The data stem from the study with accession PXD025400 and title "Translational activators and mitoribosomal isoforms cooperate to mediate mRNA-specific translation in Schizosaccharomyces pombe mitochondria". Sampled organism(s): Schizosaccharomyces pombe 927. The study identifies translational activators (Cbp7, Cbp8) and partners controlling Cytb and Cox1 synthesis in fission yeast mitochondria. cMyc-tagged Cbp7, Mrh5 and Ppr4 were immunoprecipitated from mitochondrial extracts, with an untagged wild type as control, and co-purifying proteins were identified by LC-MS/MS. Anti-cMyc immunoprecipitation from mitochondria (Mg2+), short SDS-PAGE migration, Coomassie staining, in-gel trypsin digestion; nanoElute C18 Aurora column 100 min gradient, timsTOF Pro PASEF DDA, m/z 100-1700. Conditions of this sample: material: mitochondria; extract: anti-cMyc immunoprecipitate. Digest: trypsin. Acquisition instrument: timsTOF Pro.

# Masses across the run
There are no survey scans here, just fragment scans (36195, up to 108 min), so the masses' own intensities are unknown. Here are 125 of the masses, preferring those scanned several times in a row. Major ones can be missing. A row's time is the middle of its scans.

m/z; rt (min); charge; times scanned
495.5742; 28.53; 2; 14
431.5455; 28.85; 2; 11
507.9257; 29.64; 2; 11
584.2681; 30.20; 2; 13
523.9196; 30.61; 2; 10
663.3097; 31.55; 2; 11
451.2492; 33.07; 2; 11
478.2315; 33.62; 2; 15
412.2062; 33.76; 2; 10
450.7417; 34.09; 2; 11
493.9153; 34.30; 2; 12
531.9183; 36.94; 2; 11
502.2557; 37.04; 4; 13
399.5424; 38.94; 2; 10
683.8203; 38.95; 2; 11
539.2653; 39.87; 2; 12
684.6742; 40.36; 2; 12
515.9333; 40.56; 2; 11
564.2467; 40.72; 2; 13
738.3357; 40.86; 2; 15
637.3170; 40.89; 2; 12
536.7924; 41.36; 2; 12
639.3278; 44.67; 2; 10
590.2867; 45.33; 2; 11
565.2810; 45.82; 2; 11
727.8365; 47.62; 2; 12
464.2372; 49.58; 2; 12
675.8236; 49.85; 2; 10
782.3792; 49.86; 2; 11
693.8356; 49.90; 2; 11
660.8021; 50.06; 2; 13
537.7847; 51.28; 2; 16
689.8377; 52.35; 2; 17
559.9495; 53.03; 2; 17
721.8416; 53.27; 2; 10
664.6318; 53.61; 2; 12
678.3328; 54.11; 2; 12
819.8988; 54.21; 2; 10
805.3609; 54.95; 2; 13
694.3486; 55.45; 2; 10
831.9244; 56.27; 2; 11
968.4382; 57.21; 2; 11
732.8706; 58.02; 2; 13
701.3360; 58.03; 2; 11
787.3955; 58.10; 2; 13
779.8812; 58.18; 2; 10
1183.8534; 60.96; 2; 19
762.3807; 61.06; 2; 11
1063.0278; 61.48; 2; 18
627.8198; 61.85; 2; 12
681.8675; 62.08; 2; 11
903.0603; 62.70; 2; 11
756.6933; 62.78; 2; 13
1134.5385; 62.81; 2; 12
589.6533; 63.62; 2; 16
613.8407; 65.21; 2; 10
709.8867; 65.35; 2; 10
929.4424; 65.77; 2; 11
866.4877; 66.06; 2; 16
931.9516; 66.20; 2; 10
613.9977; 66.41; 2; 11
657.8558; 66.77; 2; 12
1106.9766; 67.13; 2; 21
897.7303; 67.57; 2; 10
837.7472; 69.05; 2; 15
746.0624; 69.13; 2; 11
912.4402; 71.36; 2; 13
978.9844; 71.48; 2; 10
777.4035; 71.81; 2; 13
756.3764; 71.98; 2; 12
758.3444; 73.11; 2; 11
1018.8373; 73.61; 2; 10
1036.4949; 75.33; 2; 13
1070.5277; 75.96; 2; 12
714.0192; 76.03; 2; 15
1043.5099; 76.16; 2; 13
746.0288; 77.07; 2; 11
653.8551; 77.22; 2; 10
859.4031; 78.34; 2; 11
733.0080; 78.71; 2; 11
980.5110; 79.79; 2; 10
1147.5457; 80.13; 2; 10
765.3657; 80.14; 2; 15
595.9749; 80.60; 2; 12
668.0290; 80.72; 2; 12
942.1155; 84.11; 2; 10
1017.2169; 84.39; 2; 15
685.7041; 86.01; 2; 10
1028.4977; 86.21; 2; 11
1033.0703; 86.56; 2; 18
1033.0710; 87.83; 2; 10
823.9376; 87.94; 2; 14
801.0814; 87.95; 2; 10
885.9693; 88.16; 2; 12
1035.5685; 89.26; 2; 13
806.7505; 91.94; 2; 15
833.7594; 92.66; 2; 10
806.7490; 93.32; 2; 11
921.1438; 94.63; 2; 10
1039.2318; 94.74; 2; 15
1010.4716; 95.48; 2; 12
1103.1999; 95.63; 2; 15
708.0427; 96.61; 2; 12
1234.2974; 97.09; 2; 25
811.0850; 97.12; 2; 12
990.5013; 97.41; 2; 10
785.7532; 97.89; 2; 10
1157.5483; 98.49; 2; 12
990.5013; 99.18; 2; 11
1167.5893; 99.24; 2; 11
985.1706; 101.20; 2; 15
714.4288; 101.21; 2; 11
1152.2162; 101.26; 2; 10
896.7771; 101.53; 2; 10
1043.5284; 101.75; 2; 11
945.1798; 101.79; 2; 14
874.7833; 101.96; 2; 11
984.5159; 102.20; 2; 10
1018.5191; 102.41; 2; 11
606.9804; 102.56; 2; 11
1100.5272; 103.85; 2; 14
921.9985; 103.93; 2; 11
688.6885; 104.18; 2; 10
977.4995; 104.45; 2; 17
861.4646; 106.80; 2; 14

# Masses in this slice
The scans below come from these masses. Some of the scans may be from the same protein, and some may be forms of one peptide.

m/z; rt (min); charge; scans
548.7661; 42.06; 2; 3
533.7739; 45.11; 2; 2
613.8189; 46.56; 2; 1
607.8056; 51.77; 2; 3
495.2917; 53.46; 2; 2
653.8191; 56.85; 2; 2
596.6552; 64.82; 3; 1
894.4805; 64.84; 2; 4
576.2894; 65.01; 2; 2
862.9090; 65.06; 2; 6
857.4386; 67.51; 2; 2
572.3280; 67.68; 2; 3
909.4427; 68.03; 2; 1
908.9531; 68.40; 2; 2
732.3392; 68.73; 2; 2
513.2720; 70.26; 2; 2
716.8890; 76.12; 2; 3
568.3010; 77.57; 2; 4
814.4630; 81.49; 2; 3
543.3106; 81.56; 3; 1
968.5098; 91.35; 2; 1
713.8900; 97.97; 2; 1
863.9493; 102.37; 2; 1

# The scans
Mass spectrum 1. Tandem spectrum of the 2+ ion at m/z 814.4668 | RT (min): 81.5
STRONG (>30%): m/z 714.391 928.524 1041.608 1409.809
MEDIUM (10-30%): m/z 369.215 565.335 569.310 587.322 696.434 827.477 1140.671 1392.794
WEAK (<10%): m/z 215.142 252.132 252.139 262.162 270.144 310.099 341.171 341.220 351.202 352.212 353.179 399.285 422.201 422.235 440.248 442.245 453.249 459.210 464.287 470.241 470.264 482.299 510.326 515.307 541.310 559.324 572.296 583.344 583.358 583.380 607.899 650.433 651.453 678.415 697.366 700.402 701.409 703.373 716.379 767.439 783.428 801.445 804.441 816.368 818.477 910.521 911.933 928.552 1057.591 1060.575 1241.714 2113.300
Peptide call: FAPATVITIPNQLSR
How sure: 0.99
Alternative assignments: nothing close
Protein: ER membrane protein complex subunit 1 (emc1, O13981)
Fragment matches: 714.391 is y6, 1041.608 is y9, 928.524 is y8, 1409.809 is y13, 827.477 is y7, 569.310 is b6-H2O, 1140.671 is y10, 369.215 is internal-PATV, 587.322 is b6, 1392.794 is y13-NH3, 270.144 is internal-PAT, 1241.714 is y11, 559.324 is a6, 482.299 is internal-PATVI, 583.344 is internal-PATVIT, 453.249 is internal-IPNQ, 697.366 is y6-NH3, 783.428 is b8-H2O, 801.445 is b8, 700.402 is b7, 470.241 is b5-H2O, 910.521 is y8-H2O

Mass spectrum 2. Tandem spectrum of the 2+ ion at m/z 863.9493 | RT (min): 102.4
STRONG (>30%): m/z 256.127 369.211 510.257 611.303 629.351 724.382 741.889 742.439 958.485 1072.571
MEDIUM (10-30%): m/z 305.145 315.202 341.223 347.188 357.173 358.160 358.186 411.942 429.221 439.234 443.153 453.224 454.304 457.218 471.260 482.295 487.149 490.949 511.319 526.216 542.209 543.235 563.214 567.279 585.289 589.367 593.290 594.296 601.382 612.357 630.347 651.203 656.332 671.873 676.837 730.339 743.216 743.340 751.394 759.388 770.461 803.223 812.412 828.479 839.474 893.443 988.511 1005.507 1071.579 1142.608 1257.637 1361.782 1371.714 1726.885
Peptide call: DLQLDAISFLTYAEK
How sure: 0.99
Alternative assignments: nothing close
Protein: ER membrane protein complex subunit 1 (emc1, O13981)
Fragment matches: 611.303 is y5, 958.485 is y8, 510.257 is y4, 724.382 is y6, 1726.885 is parent, 357.173 is b3, 585.289 is b5, 567.279 is b5-H2O, 1071.579 is y9, 347.188 is y3, 751.394 is b7-H2O, 656.332 is b6, 1142.608 is y10, 1257.637 is y11, 593.290 is y5-H2O

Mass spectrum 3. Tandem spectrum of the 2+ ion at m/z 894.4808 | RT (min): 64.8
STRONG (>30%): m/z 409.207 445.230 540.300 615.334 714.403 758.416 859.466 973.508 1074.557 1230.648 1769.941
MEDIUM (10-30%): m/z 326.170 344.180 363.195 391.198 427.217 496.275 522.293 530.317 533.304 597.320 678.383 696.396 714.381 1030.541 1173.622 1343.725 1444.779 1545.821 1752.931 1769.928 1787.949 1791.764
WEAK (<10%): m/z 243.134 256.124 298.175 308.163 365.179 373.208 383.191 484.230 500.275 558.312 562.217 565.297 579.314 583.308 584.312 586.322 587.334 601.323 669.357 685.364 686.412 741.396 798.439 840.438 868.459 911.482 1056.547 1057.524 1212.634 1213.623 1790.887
Peptide call: EITTLGVTNTPQGITSR
How sure: 0.99
Alternative assignments: nothing close
Protein: ER membrane protein complex subunit 1 (emc1, O13981)
Fragment matches: 758.416 is y7, 1074.557 is y10, 1230.648 is y12, 540.300 is b5-H2O, 973.508 is y9, 445.230 is b4, 615.334 is b6, 859.466 is y8, 714.403 is b7, 427.217 is b4-H2O, 696.396 is b7-H2O, 1787.949 is parent, 597.320 is b6-H2O, 533.304 is y5, 1545.821 is y15, 1173.622 is y11, 363.195 is y3, 530.317 is a5, 1444.779 is y14, 1030.541 is b10, 326.170 is b3-H2O, 344.180 is b3, 1343.725 is y13, 714.381 is y14-NH3++, 373.208 is internal-TTLG, 1212.634 is y12-H2O, 1056.547 is y10-H2O, 1057.524 is y10-NH3, 558.312 is b5, 686.412 is a7, 741.396 is y7-NH3, 243.134 is b2, 1213.623 is y12-NH3, 911.482 is b9-H2O

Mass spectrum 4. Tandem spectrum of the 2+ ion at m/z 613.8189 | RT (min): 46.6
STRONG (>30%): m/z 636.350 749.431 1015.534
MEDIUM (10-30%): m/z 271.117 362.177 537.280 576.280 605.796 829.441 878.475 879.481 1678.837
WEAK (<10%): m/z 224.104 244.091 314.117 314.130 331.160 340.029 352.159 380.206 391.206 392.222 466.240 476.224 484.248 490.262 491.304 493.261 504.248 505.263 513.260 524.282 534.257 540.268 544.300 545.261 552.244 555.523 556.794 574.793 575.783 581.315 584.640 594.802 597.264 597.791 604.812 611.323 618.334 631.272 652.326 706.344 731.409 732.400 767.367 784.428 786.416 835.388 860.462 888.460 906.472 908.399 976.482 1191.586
Peptide call: NPHEIVASFGR
How sure: 0.99
Alternative assignments: nothing close
Protein: ER membrane protein complex subunit 1 (emc1, O13981)
Fragment matches: 1015.534 is y9, 749.431 is y7, 636.350 is y6, 879.481 is y8 isotope, 878.475 is y8, 537.280 is y5, 362.177 is y3-NH3, 604.812 is parent-H2O++, 618.334 is y6-H2O, 556.794 is y10++, 466.240 is y4, 732.400 is y7-NH3, 731.409 is y7-H2O, 860.462 is y8-H2O

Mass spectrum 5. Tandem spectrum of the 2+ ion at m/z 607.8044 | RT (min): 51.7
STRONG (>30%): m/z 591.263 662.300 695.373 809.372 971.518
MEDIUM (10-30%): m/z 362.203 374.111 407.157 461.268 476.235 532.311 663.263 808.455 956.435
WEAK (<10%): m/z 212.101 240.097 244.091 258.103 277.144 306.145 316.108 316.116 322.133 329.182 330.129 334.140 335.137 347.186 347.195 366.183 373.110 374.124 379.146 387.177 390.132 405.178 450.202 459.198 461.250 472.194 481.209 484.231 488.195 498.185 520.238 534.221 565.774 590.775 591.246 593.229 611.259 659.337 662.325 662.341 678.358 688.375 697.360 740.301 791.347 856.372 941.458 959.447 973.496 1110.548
Peptide call: NEYLYAVSQK
How sure: 0.99
Alternative assignments: nothing close
Protein: ER membrane protein complex subunit 1 (emc1, O13981)
Fragment matches: 695.373 is y6, 971.518 is y8, 808.455 is y7, 532.311 is y5, 362.203 is y3, 407.157 is b3, 461.268 is y4, 520.238 is b4, 390.132 is b3-NH3, 244.091 is b2
Probably mixed in: EQFFADEEAK (2+), giving 347.195 is y3, 405.178 is b3, 476.235 is y4, 591.263 is y5, 662.300 is y6, 956.435 is y8

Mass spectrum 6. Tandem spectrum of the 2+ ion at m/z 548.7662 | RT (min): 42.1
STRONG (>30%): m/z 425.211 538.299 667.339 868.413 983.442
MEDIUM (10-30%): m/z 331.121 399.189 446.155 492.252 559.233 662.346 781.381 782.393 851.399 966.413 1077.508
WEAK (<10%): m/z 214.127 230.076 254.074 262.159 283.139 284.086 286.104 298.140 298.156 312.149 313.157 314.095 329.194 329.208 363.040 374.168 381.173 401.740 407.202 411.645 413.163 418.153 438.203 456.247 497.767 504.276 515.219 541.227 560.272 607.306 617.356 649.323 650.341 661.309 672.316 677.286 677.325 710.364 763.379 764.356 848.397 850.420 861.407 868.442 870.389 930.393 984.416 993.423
Peptide call: IDSNEIYSR
How sure: 0.99
Alternative assignments: nothing close
Protein: ER membrane protein complex subunit 1 (emc1, O13981)
Fragment matches: 983.442 is y8, 868.413 is y7, 538.299 is y4, 667.339 is y5, 425.211 is y3, 781.381 is y6, 331.121 is internal-SNE, 966.413 is y8-NH3, 559.233 is b5, 298.140 is b3-H2O, 672.316 is b6, 763.379 is y6-H2O, 649.323 is y5-H2O, 541.227 is b5-H2O, 764.356 is y6-NH3, 413.163 is b4-NH3, 407.202 is y3-H2O

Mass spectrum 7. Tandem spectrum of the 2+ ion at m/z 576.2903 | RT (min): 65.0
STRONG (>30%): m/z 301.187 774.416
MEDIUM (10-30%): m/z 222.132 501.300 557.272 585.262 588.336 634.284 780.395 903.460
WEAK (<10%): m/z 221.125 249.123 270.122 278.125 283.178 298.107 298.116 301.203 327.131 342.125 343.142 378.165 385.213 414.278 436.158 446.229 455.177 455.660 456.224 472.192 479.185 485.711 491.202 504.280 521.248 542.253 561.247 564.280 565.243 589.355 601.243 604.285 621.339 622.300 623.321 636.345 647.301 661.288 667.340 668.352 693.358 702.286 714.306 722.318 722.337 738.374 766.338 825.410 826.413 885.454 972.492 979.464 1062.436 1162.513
Peptide call: TFEWSSIPGK
How sure: 0.99
Alternative assignments: nothing close
Protein: ER membrane protein complex subunit 1 (emc1, O13981)
Fragment matches: 301.187 is y3, 774.416 is y7, 903.460 is y8, 588.336 is y6, 501.300 is y5, 378.165 is b3, 221.125 is a2, 885.454 is y8-H2O, 249.123 is b2, 414.278 is y4, 283.178 is y3-H2O

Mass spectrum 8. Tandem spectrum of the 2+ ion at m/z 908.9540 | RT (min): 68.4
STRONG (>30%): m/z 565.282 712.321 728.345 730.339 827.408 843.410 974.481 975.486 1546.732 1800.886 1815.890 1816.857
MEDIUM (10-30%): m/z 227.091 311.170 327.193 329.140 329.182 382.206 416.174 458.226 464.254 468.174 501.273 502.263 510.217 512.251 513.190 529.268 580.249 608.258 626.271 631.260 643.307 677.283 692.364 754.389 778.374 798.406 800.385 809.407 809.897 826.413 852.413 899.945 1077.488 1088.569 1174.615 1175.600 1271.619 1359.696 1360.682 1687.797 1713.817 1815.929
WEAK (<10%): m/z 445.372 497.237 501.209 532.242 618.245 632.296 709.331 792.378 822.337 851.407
Peptide call: ISQEANSIFVYTSETK
How sure: 0.99
Alternative assignments: nothing close
Protein: ER membrane protein complex subunit 1 (emc1, O13981)
Fragment matches: 728.345 is y6, 730.339 is b7, 565.282 is y5, 827.408 is y7, 712.321 is b7-H2O, 974.481 is y8, 843.410 is b8, 529.268 is b5, 643.307 is b6, 800.385 is y14-NH3++, 458.226 is b4, 311.170 is b3-H2O, 329.182 is b3, 852.413 is y15++, 1174.615 is y10, 1271.619 is y11-NH3, 1359.696 is y12, 809.407 is y7-H2O, 899.945 is parent-H2O++, 626.271 is b6-NH3

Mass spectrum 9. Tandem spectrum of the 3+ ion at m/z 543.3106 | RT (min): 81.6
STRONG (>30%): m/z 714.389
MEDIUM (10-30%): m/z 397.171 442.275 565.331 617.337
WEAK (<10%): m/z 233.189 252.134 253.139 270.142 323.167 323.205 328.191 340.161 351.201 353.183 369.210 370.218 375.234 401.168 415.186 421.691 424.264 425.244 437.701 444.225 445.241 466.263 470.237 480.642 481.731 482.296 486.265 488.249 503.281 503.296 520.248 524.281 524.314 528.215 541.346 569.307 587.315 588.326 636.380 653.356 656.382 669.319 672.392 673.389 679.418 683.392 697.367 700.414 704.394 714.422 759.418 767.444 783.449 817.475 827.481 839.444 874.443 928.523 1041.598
Same neutral mass as scan 1, at another charge and at about the same time. Shared peaks include that scan's b6, b7, y6, y7, y8 and y9.
Peptide call: FAPATVITIPNQLSR
How sure: 0.99
Alternative assignments: nothing close
Protein: ER membrane protein complex subunit 1 (emc1, O13981)
Fragment matches: 714.389 is y6, 617.337 is y5, 569.307 is b6-H2O, 340.161 is internal-PNQ, 928.523 is y8, 470.237 is b5-H2O, 482.296 is internal-PATVI, 697.367 is y6-NH3, 488.249 is b5, 375.234 is y3, 486.265 is y4-NH3, 783.449 is b8-H2O, 587.315 is b6, 503.296 is y4, 1041.598 is y9, 827.481 is y7, 700.414 is b7

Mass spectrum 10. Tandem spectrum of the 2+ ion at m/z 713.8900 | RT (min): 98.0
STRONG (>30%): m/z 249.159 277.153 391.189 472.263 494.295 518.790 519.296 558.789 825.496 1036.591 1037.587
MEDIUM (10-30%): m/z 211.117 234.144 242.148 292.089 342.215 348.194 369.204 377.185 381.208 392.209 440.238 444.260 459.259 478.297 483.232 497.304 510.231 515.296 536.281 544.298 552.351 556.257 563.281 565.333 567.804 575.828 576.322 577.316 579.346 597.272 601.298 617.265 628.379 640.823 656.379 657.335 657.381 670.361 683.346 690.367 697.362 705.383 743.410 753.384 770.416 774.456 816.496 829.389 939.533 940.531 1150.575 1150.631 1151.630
Peptide call: YLNPNLFALFSK
How sure: 0.99
Alternative assignments: nothing close
Protein: ER membrane protein complex subunit 1 (emc1, O13981)
Fragment matches: 249.159 is a2, 825.496 is y7, 519.296 is y9++ isotope, 1036.591 is y9, 518.790 is y9++, 277.153 is b2, 494.295 is y4, 565.333 is y5, 656.379 is internal-PNLFAL, 381.208 is y3, 575.828 is y10++, 1151.630 is y10 isotope, 697.362 is b6-H2O, 1150.631 is y10, 234.144 is y2, 939.533 is y8, 348.194 is y6-NH3++, 705.383 is parent-NH3++

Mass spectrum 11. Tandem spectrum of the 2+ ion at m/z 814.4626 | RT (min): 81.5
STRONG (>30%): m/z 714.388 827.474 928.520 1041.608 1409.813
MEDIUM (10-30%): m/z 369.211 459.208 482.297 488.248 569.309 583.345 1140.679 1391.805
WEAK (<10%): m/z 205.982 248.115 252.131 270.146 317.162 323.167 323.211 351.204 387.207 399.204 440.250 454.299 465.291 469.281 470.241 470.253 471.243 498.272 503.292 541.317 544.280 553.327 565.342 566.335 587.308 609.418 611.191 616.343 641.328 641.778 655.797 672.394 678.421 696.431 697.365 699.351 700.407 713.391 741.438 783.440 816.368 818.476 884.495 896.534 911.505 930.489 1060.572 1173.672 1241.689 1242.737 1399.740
The same neutral mass as scan 9, in a different charge state and at about the same time. Shared peaks include scan 9's b5, b6, b7, y4, y6, y7, y8 and y9.
Peptide call: FAPATVITIPNQLSR
How sure: 0.99
Alternative assignments: nothing close
Protein: ER membrane protein complex subunit 1 (emc1, O13981)
Fragment matches: 714.388 is y6, 928.520 is y8, 1041.608 is y9, 827.474 is y7, 1409.813 is y13, 1140.679 is y10, 482.297 is internal-PATVI, 569.309 is b6-H2O, 1391.805 is y13-H2O, 369.211 is internal-PATV, 583.345 is internal-PATVIT, 488.248 is b5, 911.505 is y8-NH3, 587.308 is b6, 270.146 is internal-PAT, 503.292 is y4, 783.440 is b8-H2O, 387.207 is b4, 697.365 is y6-NH3, 700.407 is b7, 896.534 is b9-H2O, 470.241 is b5-H2O

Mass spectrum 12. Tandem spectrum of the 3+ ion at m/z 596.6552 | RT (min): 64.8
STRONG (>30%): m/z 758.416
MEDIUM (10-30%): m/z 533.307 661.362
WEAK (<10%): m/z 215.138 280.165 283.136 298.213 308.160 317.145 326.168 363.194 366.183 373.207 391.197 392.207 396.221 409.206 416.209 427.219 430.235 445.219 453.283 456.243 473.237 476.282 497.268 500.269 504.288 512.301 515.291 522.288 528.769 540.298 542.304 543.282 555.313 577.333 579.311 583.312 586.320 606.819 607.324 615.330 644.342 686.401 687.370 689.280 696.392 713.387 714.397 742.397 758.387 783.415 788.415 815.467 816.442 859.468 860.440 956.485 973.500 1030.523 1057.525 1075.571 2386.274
The same neutral mass as scan 3, in a different charge state and at about the same time. Recurring here: scan 3's b6, b7, b10, y3, y5, y7, y8 and y9.
Peptide call: EITTLGVTNTPQGITSR
How sure: 0.99
Alternative assignments: nothing close
Protein: ER membrane protein complex subunit 1 (emc1, O13981)
Fragment matches: 758.416 is y7, 661.362 is y6, 533.307 is y5, 615.330 is b6, 859.468 is y8, 430.235 is y8++, 973.500 is y9, 956.485 is y9-NH3, 1057.525 is y10-NH3, 528.769 is y10-H2O++, 427.219 is b4-H2O, 540.298 is b5-H2O, 696.392 is b7-H2O, 215.138 is a2, 714.397 is b7, 497.268 is internal-PQGIT, 515.291 is y5-H2O, 1030.523 is b10, 317.145 is internal-TNT, 644.342 is y6-NH3, 363.194 is y3, 607.324 is y12-NH3++, 373.207 is internal-TTLG, 815.467 is b8, 326.168 is b3-H2O, 396.221 is internal-PQGI, 476.282 is y4, 606.819 is y12-H2O++

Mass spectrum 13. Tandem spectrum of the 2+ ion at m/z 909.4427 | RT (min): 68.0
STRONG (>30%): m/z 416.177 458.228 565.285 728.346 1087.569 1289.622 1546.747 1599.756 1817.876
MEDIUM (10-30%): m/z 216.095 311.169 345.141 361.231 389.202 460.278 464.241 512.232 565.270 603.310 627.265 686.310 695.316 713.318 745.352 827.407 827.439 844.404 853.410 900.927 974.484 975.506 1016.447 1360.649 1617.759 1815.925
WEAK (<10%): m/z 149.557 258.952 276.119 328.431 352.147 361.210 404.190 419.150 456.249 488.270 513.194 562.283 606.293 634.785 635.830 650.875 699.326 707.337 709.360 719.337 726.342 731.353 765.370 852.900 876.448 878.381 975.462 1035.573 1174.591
Relative to scan 8, the neutral mass is about 0.98 Da heavier. The peaks in common include that scan's b4, y5, y6, y7, y8 and y10. Shifted by that mass, divided by the ion's charge: that scan's b8 to 844.404, y12 to 1360.649, y15++ to 852.900.
Peptide call: ISQEAN[Deamidated]SIFVYTSETK
How sure: 0.99
Alternative assignments: nothing close
Protein: ER membrane protein complex subunit 1 (emc1, O13981)
Fragment matches: 728.346 is y6, 1817.876 is parent, 1599.756 is y14-H2O, 458.228 is b4, 1087.569 is y9, 565.285 is y5, 416.177 is internal-SQEA, 1289.622 is y11, 844.404 is b8, 827.407 is y7, 1617.759 is y14, 311.169 is b3-H2O, 1360.649 is y12, 464.241 is y4, 974.484 is y8, 713.318 is b7-H2O, 345.141 is internal-SQE, 512.232 is b5-NH3, 627.265 is b6-NH3, 900.927 is parent-NH3++, 745.352 is y13++, 216.095 is internal-SQ, 1174.591 is y10, 852.900 is y15++, 352.147 is internal-YTS

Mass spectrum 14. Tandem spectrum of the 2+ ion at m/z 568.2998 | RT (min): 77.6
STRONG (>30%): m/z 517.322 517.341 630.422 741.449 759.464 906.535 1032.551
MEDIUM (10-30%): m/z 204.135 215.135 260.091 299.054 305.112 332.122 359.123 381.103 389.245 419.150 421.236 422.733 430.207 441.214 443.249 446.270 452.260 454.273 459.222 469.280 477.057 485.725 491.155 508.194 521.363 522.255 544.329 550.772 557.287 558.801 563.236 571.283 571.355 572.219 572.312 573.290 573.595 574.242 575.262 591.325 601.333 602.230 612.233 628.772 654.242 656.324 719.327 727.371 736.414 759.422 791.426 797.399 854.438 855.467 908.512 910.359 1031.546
Peptide call: NDFEISLLGK
How sure: 0.99
Alternative assignments: nothing close
Protein: ER membrane protein complex subunit 1 (emc1, O13981)
Fragment matches: 759.464 is y7, 741.449 is y7-H2O, 906.535 is y8, 630.422 is y6, 517.341 is y5, 443.249 is internal-EISL, 204.135 is y2

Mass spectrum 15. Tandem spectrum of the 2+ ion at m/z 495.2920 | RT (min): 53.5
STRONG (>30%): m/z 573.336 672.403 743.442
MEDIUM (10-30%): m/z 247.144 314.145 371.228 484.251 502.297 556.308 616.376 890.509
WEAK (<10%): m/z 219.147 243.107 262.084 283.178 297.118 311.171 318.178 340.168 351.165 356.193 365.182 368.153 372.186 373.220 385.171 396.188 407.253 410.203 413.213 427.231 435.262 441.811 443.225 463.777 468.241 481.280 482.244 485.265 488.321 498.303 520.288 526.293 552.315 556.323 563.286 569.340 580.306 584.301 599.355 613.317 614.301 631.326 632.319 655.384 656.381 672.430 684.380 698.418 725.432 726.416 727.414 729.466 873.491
Peptide call: VFAVANQIK
How sure: 0.99
Alternative assignments: nothing close
Protein: ER membrane protein complex subunit 1 (emc1, O13981)
Fragment matches: 743.442 is y7, 573.336 is y5, 672.403 is y6, 890.509 is y8, 502.297 is y4, 314.145 is internal-ANQ, 371.228 is y3-NH3, 247.144 is b2, 556.308 is y5-NH3, 413.213 is internal-VANQ, 219.147 is a2, 243.107 is internal-NQ, 318.178 is b3, 726.416 is y7-NH3, 427.231 is internal-ANQI, 356.193 is internal-NQI

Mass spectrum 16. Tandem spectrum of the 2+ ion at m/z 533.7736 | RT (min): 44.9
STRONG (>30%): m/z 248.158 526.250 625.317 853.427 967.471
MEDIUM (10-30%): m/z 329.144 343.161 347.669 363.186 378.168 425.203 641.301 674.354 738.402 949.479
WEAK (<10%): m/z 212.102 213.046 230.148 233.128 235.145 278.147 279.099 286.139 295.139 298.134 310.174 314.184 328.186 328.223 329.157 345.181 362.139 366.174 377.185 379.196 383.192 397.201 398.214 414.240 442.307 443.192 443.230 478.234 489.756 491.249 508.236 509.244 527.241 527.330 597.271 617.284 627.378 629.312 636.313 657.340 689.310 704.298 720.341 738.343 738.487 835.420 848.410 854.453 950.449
Peptide call: VNDLVYDTK
How sure: 0.99
Alternative assignments: nothing close
Protein: ER membrane protein complex subunit 1 (emc1, O13981)
Fragment matches: 526.250 is y4, 625.317 is y5, 853.427 is y7, 967.471 is y8, 248.158 is y2, 738.402 is y6, 363.186 is y3, 329.144 is b3, 343.161 is internal-NDL, 378.168 is internal-VYD, 425.203 is b4-NH3, 328.186 is internal-DLV, 835.420 is y7-H2O, 491.249 is internal-DLVY, 950.449 is y8-NH3, 508.236 is y4-H2O, 279.099 is internal-YD, 230.148 is y2-H2O

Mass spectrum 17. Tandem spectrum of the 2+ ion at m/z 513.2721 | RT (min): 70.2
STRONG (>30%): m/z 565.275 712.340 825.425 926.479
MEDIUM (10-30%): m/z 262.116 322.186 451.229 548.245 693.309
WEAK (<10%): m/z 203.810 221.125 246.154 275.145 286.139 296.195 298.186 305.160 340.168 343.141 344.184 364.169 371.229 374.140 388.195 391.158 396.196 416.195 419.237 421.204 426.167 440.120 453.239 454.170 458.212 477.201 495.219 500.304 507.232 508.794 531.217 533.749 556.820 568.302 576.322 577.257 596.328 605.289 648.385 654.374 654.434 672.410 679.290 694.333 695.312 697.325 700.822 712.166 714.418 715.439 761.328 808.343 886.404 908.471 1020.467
Peptide call: VTLFNEFR
How sure: 0.99
Alternative assignments: nothing close
Protein: Protein YIP4 (SPAC644.13c, Q9P6P8)
Fragment matches: 712.340 is y5, 825.425 is y6, 926.479 is y7, 565.275 is y4, 322.186 is y2, 548.245 is y4-NH3, 451.229 is y3, 262.116 is internal-FN, 391.158 is internal-FNE, 908.471 is y7-H2O, 695.312 is y5-NH3, 296.195 is b3-H2O, 305.160 is y2-NH3, 694.333 is y5-H2O

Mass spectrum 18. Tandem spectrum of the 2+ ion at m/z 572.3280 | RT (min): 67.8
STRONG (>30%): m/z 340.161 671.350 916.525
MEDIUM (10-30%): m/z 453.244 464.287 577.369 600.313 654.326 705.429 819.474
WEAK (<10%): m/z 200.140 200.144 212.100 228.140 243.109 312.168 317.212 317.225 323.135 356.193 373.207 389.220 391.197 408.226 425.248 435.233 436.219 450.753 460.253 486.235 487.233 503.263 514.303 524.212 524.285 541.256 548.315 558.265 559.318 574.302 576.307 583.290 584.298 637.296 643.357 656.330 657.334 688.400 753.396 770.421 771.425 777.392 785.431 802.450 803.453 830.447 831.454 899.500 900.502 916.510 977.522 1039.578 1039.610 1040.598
Peptide call: NLPNQIFAVK
How sure: 0.99
Alternative assignments: nothing close
Protein: ER membrane protein complex subunit 1 (emc1, O13981)
Fragment matches: 916.525 is y8, 340.161 is internal-PNQ, 671.350 is internal-PNQIFA, 819.474 is y7, 464.287 is y4, 705.429 is y6, 453.244 is internal-LPNQ, 600.313 is internal-PNQIF, 577.369 is y5, 688.400 is y6-NH3, 503.263 is internal-NQIF, 900.502 is y8-NH3 isotope, 899.500 is y8-NH3, 460.253 is internal-QIFA, 200.140 is a2, 356.193 is internal-NQI, 389.220 is internal-QIF, 243.109 is internal-NQ, 802.450 is y7-NH3

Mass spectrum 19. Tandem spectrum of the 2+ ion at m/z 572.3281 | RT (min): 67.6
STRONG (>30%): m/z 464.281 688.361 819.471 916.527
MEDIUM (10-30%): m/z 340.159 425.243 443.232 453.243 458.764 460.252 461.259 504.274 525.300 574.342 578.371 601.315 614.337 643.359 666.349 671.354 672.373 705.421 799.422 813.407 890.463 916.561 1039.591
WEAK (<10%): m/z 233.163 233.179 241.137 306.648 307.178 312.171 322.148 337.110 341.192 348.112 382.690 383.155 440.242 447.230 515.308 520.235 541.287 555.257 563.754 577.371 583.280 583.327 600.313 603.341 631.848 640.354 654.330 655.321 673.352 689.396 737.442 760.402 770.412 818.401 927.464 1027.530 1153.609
Same precursor as scan 18 and at about the same time. Recurring here: that scan's y4, y5, y6, y7 and y8.
Peptide call: NLPNQIFAVK
How sure: 0.99
Alternative assignments: nothing close
Protein: ER membrane protein complex subunit 1 (emc1, O13981)
Fragment matches: 916.527 is y8, 819.471 is y7, 464.281 is y4, 340.159 is internal-PNQ, 671.354 is internal-PNQIFA, 460.252 is internal-QIFA, 458.764 is y8++, 705.421 is y6, 453.243 is internal-LPNQ, 600.313 is internal-PNQIF, 307.178 is b3-H2O, 577.371 is y5, 515.308 is y9++

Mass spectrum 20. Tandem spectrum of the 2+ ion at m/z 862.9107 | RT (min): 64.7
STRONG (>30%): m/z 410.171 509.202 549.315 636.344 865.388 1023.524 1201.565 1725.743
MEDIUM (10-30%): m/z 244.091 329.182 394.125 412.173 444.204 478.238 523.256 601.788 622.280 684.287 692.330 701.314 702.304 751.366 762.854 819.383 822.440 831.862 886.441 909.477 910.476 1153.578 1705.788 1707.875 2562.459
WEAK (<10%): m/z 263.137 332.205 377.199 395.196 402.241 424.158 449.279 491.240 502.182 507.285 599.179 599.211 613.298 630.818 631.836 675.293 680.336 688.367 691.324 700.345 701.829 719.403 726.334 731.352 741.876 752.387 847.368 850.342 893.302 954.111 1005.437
Peptide call: SIQDEENSSVSFLNR
How sure: 0.99
Alternative assignments: nothing close
Protein: ER membrane protein complex subunit 1 (emc1, O13981)
Fragment matches: 636.344 is y5, 1023.524 is y9, 549.315 is y4, 822.440 is y7, 444.204 is b4, 762.854 is y13++, 329.182 is b3, 909.477 is y8, 819.383 is y14++, 702.304 is b6, 684.287 is b6-H2O, 402.241 is y3

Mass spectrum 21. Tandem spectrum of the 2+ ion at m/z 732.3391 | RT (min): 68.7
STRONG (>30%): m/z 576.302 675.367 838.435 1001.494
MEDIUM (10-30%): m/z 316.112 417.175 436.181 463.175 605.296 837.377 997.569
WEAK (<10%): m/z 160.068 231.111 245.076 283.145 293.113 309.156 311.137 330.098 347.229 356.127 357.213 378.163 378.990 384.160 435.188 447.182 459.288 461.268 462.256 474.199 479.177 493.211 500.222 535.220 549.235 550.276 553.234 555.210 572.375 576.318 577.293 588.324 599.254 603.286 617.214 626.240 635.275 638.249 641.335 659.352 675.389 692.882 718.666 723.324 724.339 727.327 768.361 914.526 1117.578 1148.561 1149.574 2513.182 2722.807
Peptide call: ADEFYYVDNISK
How sure: 0.99
Alternative assignments: nothing close
Protein: ER membrane protein complex subunit 1 (emc1, O13981)
Fragment matches: 838.435 is y7, 675.367 is y6, 1001.494 is y8, 576.302 is y5, 316.112 is b3, 463.175 is b4, 435.188 is a4, 461.268 is y4, 1149.574 is y9 isotope, 1148.561 is y9, 474.199 is internal-FYY, 378.163 is internal-YVD, 283.145 is internal-FY-CO, 347.229 is y3, 723.324 is parent-H2O++, 311.137 is internal-FY, 245.076 is internal-DE, 555.210 is internal-DEFY, 626.240 is b5

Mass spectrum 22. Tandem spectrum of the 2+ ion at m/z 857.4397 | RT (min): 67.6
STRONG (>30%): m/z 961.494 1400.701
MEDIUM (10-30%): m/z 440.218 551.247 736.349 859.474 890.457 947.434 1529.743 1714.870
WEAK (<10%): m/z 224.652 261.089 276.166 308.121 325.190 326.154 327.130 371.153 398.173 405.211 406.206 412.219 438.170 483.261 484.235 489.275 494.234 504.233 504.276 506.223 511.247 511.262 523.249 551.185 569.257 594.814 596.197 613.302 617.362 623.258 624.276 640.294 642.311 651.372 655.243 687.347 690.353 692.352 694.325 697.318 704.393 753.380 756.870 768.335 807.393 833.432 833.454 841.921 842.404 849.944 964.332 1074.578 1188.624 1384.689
Peptide call: AIEPDNIAGESIVETR
How sure: 0.99
Alternative assignments: nothing close
Protein: Protein YIP4 (SPAC644.13c, Q9P6P8)
Fragment matches: 1400.701 is y13, 961.494 is y9, 890.457 is y8, 1529.743 is y14, 736.349 is b7-NH3, 704.393 is y6, 753.380 is b7, 833.432 is y7, 1074.578 is y10, 504.276 is y4, 640.294 is b6, 327.130 is internal-PDN, 1188.624 is y11, 617.362 is y5, 405.211 is y3, 276.166 is y2, 594.814 is y11++, 807.393 is b8-NH3

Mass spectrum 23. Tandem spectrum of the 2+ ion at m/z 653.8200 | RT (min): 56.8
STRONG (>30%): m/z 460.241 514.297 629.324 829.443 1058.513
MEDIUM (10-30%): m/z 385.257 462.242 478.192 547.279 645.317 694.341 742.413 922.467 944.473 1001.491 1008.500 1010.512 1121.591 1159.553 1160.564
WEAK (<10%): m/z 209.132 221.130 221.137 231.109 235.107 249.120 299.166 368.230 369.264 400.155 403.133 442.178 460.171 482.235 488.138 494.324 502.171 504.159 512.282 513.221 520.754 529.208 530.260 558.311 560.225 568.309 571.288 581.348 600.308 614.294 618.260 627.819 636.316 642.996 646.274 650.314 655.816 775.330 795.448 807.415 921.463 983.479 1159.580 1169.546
Peptide call: FTGGDSLDEPIR
How sure: 0.99
Alternative assignments: nothing close
Protein: Protein YIP4 (SPAC644.13c, Q9P6P8)
Fragment matches: 1058.513 is y10, 829.443 is y7, 629.324 is y5, 514.297 is y4, 1001.491 is y9, 742.413 is y6, 944.473 is y8, 385.257 is y3, 1159.553 is y11, 478.192 is b5, 368.230 is y3-NH3, 571.288 is y11-H2O++, 221.130 is a2, 249.120 is b2, 983.479 is y9-H2O, 520.754 is y10-H2O++, 775.330 is b8-H2O, 231.109 is b2-H2O
Probably mixed in: GQISGGIFSPSEK (2+), giving 460.241 is y4, 694.341 is y6, 921.463 is y9, 1008.500 is y10, 1121.591 is y11, 1160.564 is b12

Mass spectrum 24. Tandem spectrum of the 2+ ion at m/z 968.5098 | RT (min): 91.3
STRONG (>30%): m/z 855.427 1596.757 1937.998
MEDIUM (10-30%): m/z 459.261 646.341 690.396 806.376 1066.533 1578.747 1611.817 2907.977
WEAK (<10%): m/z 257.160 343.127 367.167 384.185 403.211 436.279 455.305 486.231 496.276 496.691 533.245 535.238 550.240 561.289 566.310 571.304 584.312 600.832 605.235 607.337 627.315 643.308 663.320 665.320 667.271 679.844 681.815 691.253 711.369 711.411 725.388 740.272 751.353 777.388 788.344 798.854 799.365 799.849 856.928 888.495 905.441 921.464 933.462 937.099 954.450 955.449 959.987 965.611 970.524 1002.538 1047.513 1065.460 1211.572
Peptide call: IIIPTSTGSIFC[Carbamidomethyl]LSSDPK
How sure: 0.90
Alternative assignments: nothing close
Protein: ER membrane protein complex subunit 1 (emc1, O13981)
Fragment matches: 1596.757 is y15, 855.427 is y16++, 1578.747 is y15-H2O, 806.376 is y7, 1066.533 is y9, 646.341 is y6, 959.987 is parent-NH3++

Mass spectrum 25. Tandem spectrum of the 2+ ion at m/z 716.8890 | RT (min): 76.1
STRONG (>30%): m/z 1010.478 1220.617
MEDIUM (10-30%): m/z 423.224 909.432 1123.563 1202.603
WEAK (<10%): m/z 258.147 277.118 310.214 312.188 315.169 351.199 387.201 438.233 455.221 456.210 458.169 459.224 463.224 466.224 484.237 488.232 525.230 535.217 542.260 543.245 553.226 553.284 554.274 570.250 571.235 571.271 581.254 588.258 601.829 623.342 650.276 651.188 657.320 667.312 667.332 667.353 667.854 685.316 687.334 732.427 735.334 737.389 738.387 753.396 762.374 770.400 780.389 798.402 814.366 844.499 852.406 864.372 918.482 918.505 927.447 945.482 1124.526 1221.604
Peptide call: VLPLTGDNSIFEK
How sure: 0.99
Alternative assignments: nothing close
Protein: ER membrane protein complex subunit 1 (emc1, O13981)
Fragment matches: 1220.617 is y11, 1010.478 is y9, 1202.603 is y11-H2O, 909.432 is y8, 1123.563 is y10, 423.224 is y3, 852.406 is y7, 623.342 is y5, 258.147 is y2-H2O, 667.854 is y12++ isotope, 667.353 is y12++, 310.214 is b3, 737.389 is y6, 277.118 is internal-FE, 455.221 is y8++, 553.284 is y10-H2O++, 315.169 is internal-NSI

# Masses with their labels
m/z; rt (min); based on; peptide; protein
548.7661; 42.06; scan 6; IDSNEIYSR; emc1
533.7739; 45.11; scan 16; VNDLVYDTK; emc1
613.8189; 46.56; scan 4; NPHEIVASFGR; emc1
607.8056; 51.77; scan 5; NEYLYAVSQK; emc1
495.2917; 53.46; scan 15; VFAVANQIK; emc1
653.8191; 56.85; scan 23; FTGGDSLDEPIR; SPAC644.13c
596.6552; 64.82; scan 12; EITTLGVTNTPQGITSR; emc1
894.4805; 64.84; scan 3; EITTLGVTNTPQGITSR; emc1
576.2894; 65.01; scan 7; TFEWSSIPGK; emc1
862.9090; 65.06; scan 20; SIQDEENSSVSFLNR; emc1
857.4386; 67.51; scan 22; AIEPDNIAGESIVETR; SPAC644.13c
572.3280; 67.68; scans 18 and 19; NLPNQIFAVK; emc1
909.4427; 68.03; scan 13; ISQEAN[Deamidated]SIFVYTSETK; emc1
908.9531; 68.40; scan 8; ISQEANSIFVYTSETK; emc1
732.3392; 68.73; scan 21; ADEFYYVDNISK; emc1
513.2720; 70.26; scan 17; VTLFNEFR; SPAC644.13c
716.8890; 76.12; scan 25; VLPLTGDNSIFEK; emc1
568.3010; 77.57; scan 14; NDFEISLLGK; emc1
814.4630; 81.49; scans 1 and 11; FAPATVITIPNQLSR; emc1
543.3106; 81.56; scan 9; FAPATVITIPNQLSR; emc1
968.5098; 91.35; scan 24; IIIPTSTGSIFC[Carbamidomethyl]LSSDPK; emc1
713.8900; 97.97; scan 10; YLNPNLFALFSK; emc1
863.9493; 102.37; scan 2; DLQLDAISFLTYAEK; emc1

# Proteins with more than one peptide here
- Scans 1, 2, 3, 4, 5, 6, 7, 8, 9, 10, 11, 12, 13, 14, 15, 16, 18, 19, 20, 21, 24 and 25: 17 peptides of ER membrane protein complex subunit 1 (emc1, O13981). These scans cover residues 31-59, 158-172, 245-254, 308-331, 391-405, 437-454, 518-539, 543-571, 604-614, 625-636, 707-715 and 733-749 of its 885 residues.
- Scans 17, 22 and 23: 3 peptides of Protein YIP4 (SPAC644.13c, Q9P6P8). These scans cover residues 35-70 of its 225 residues.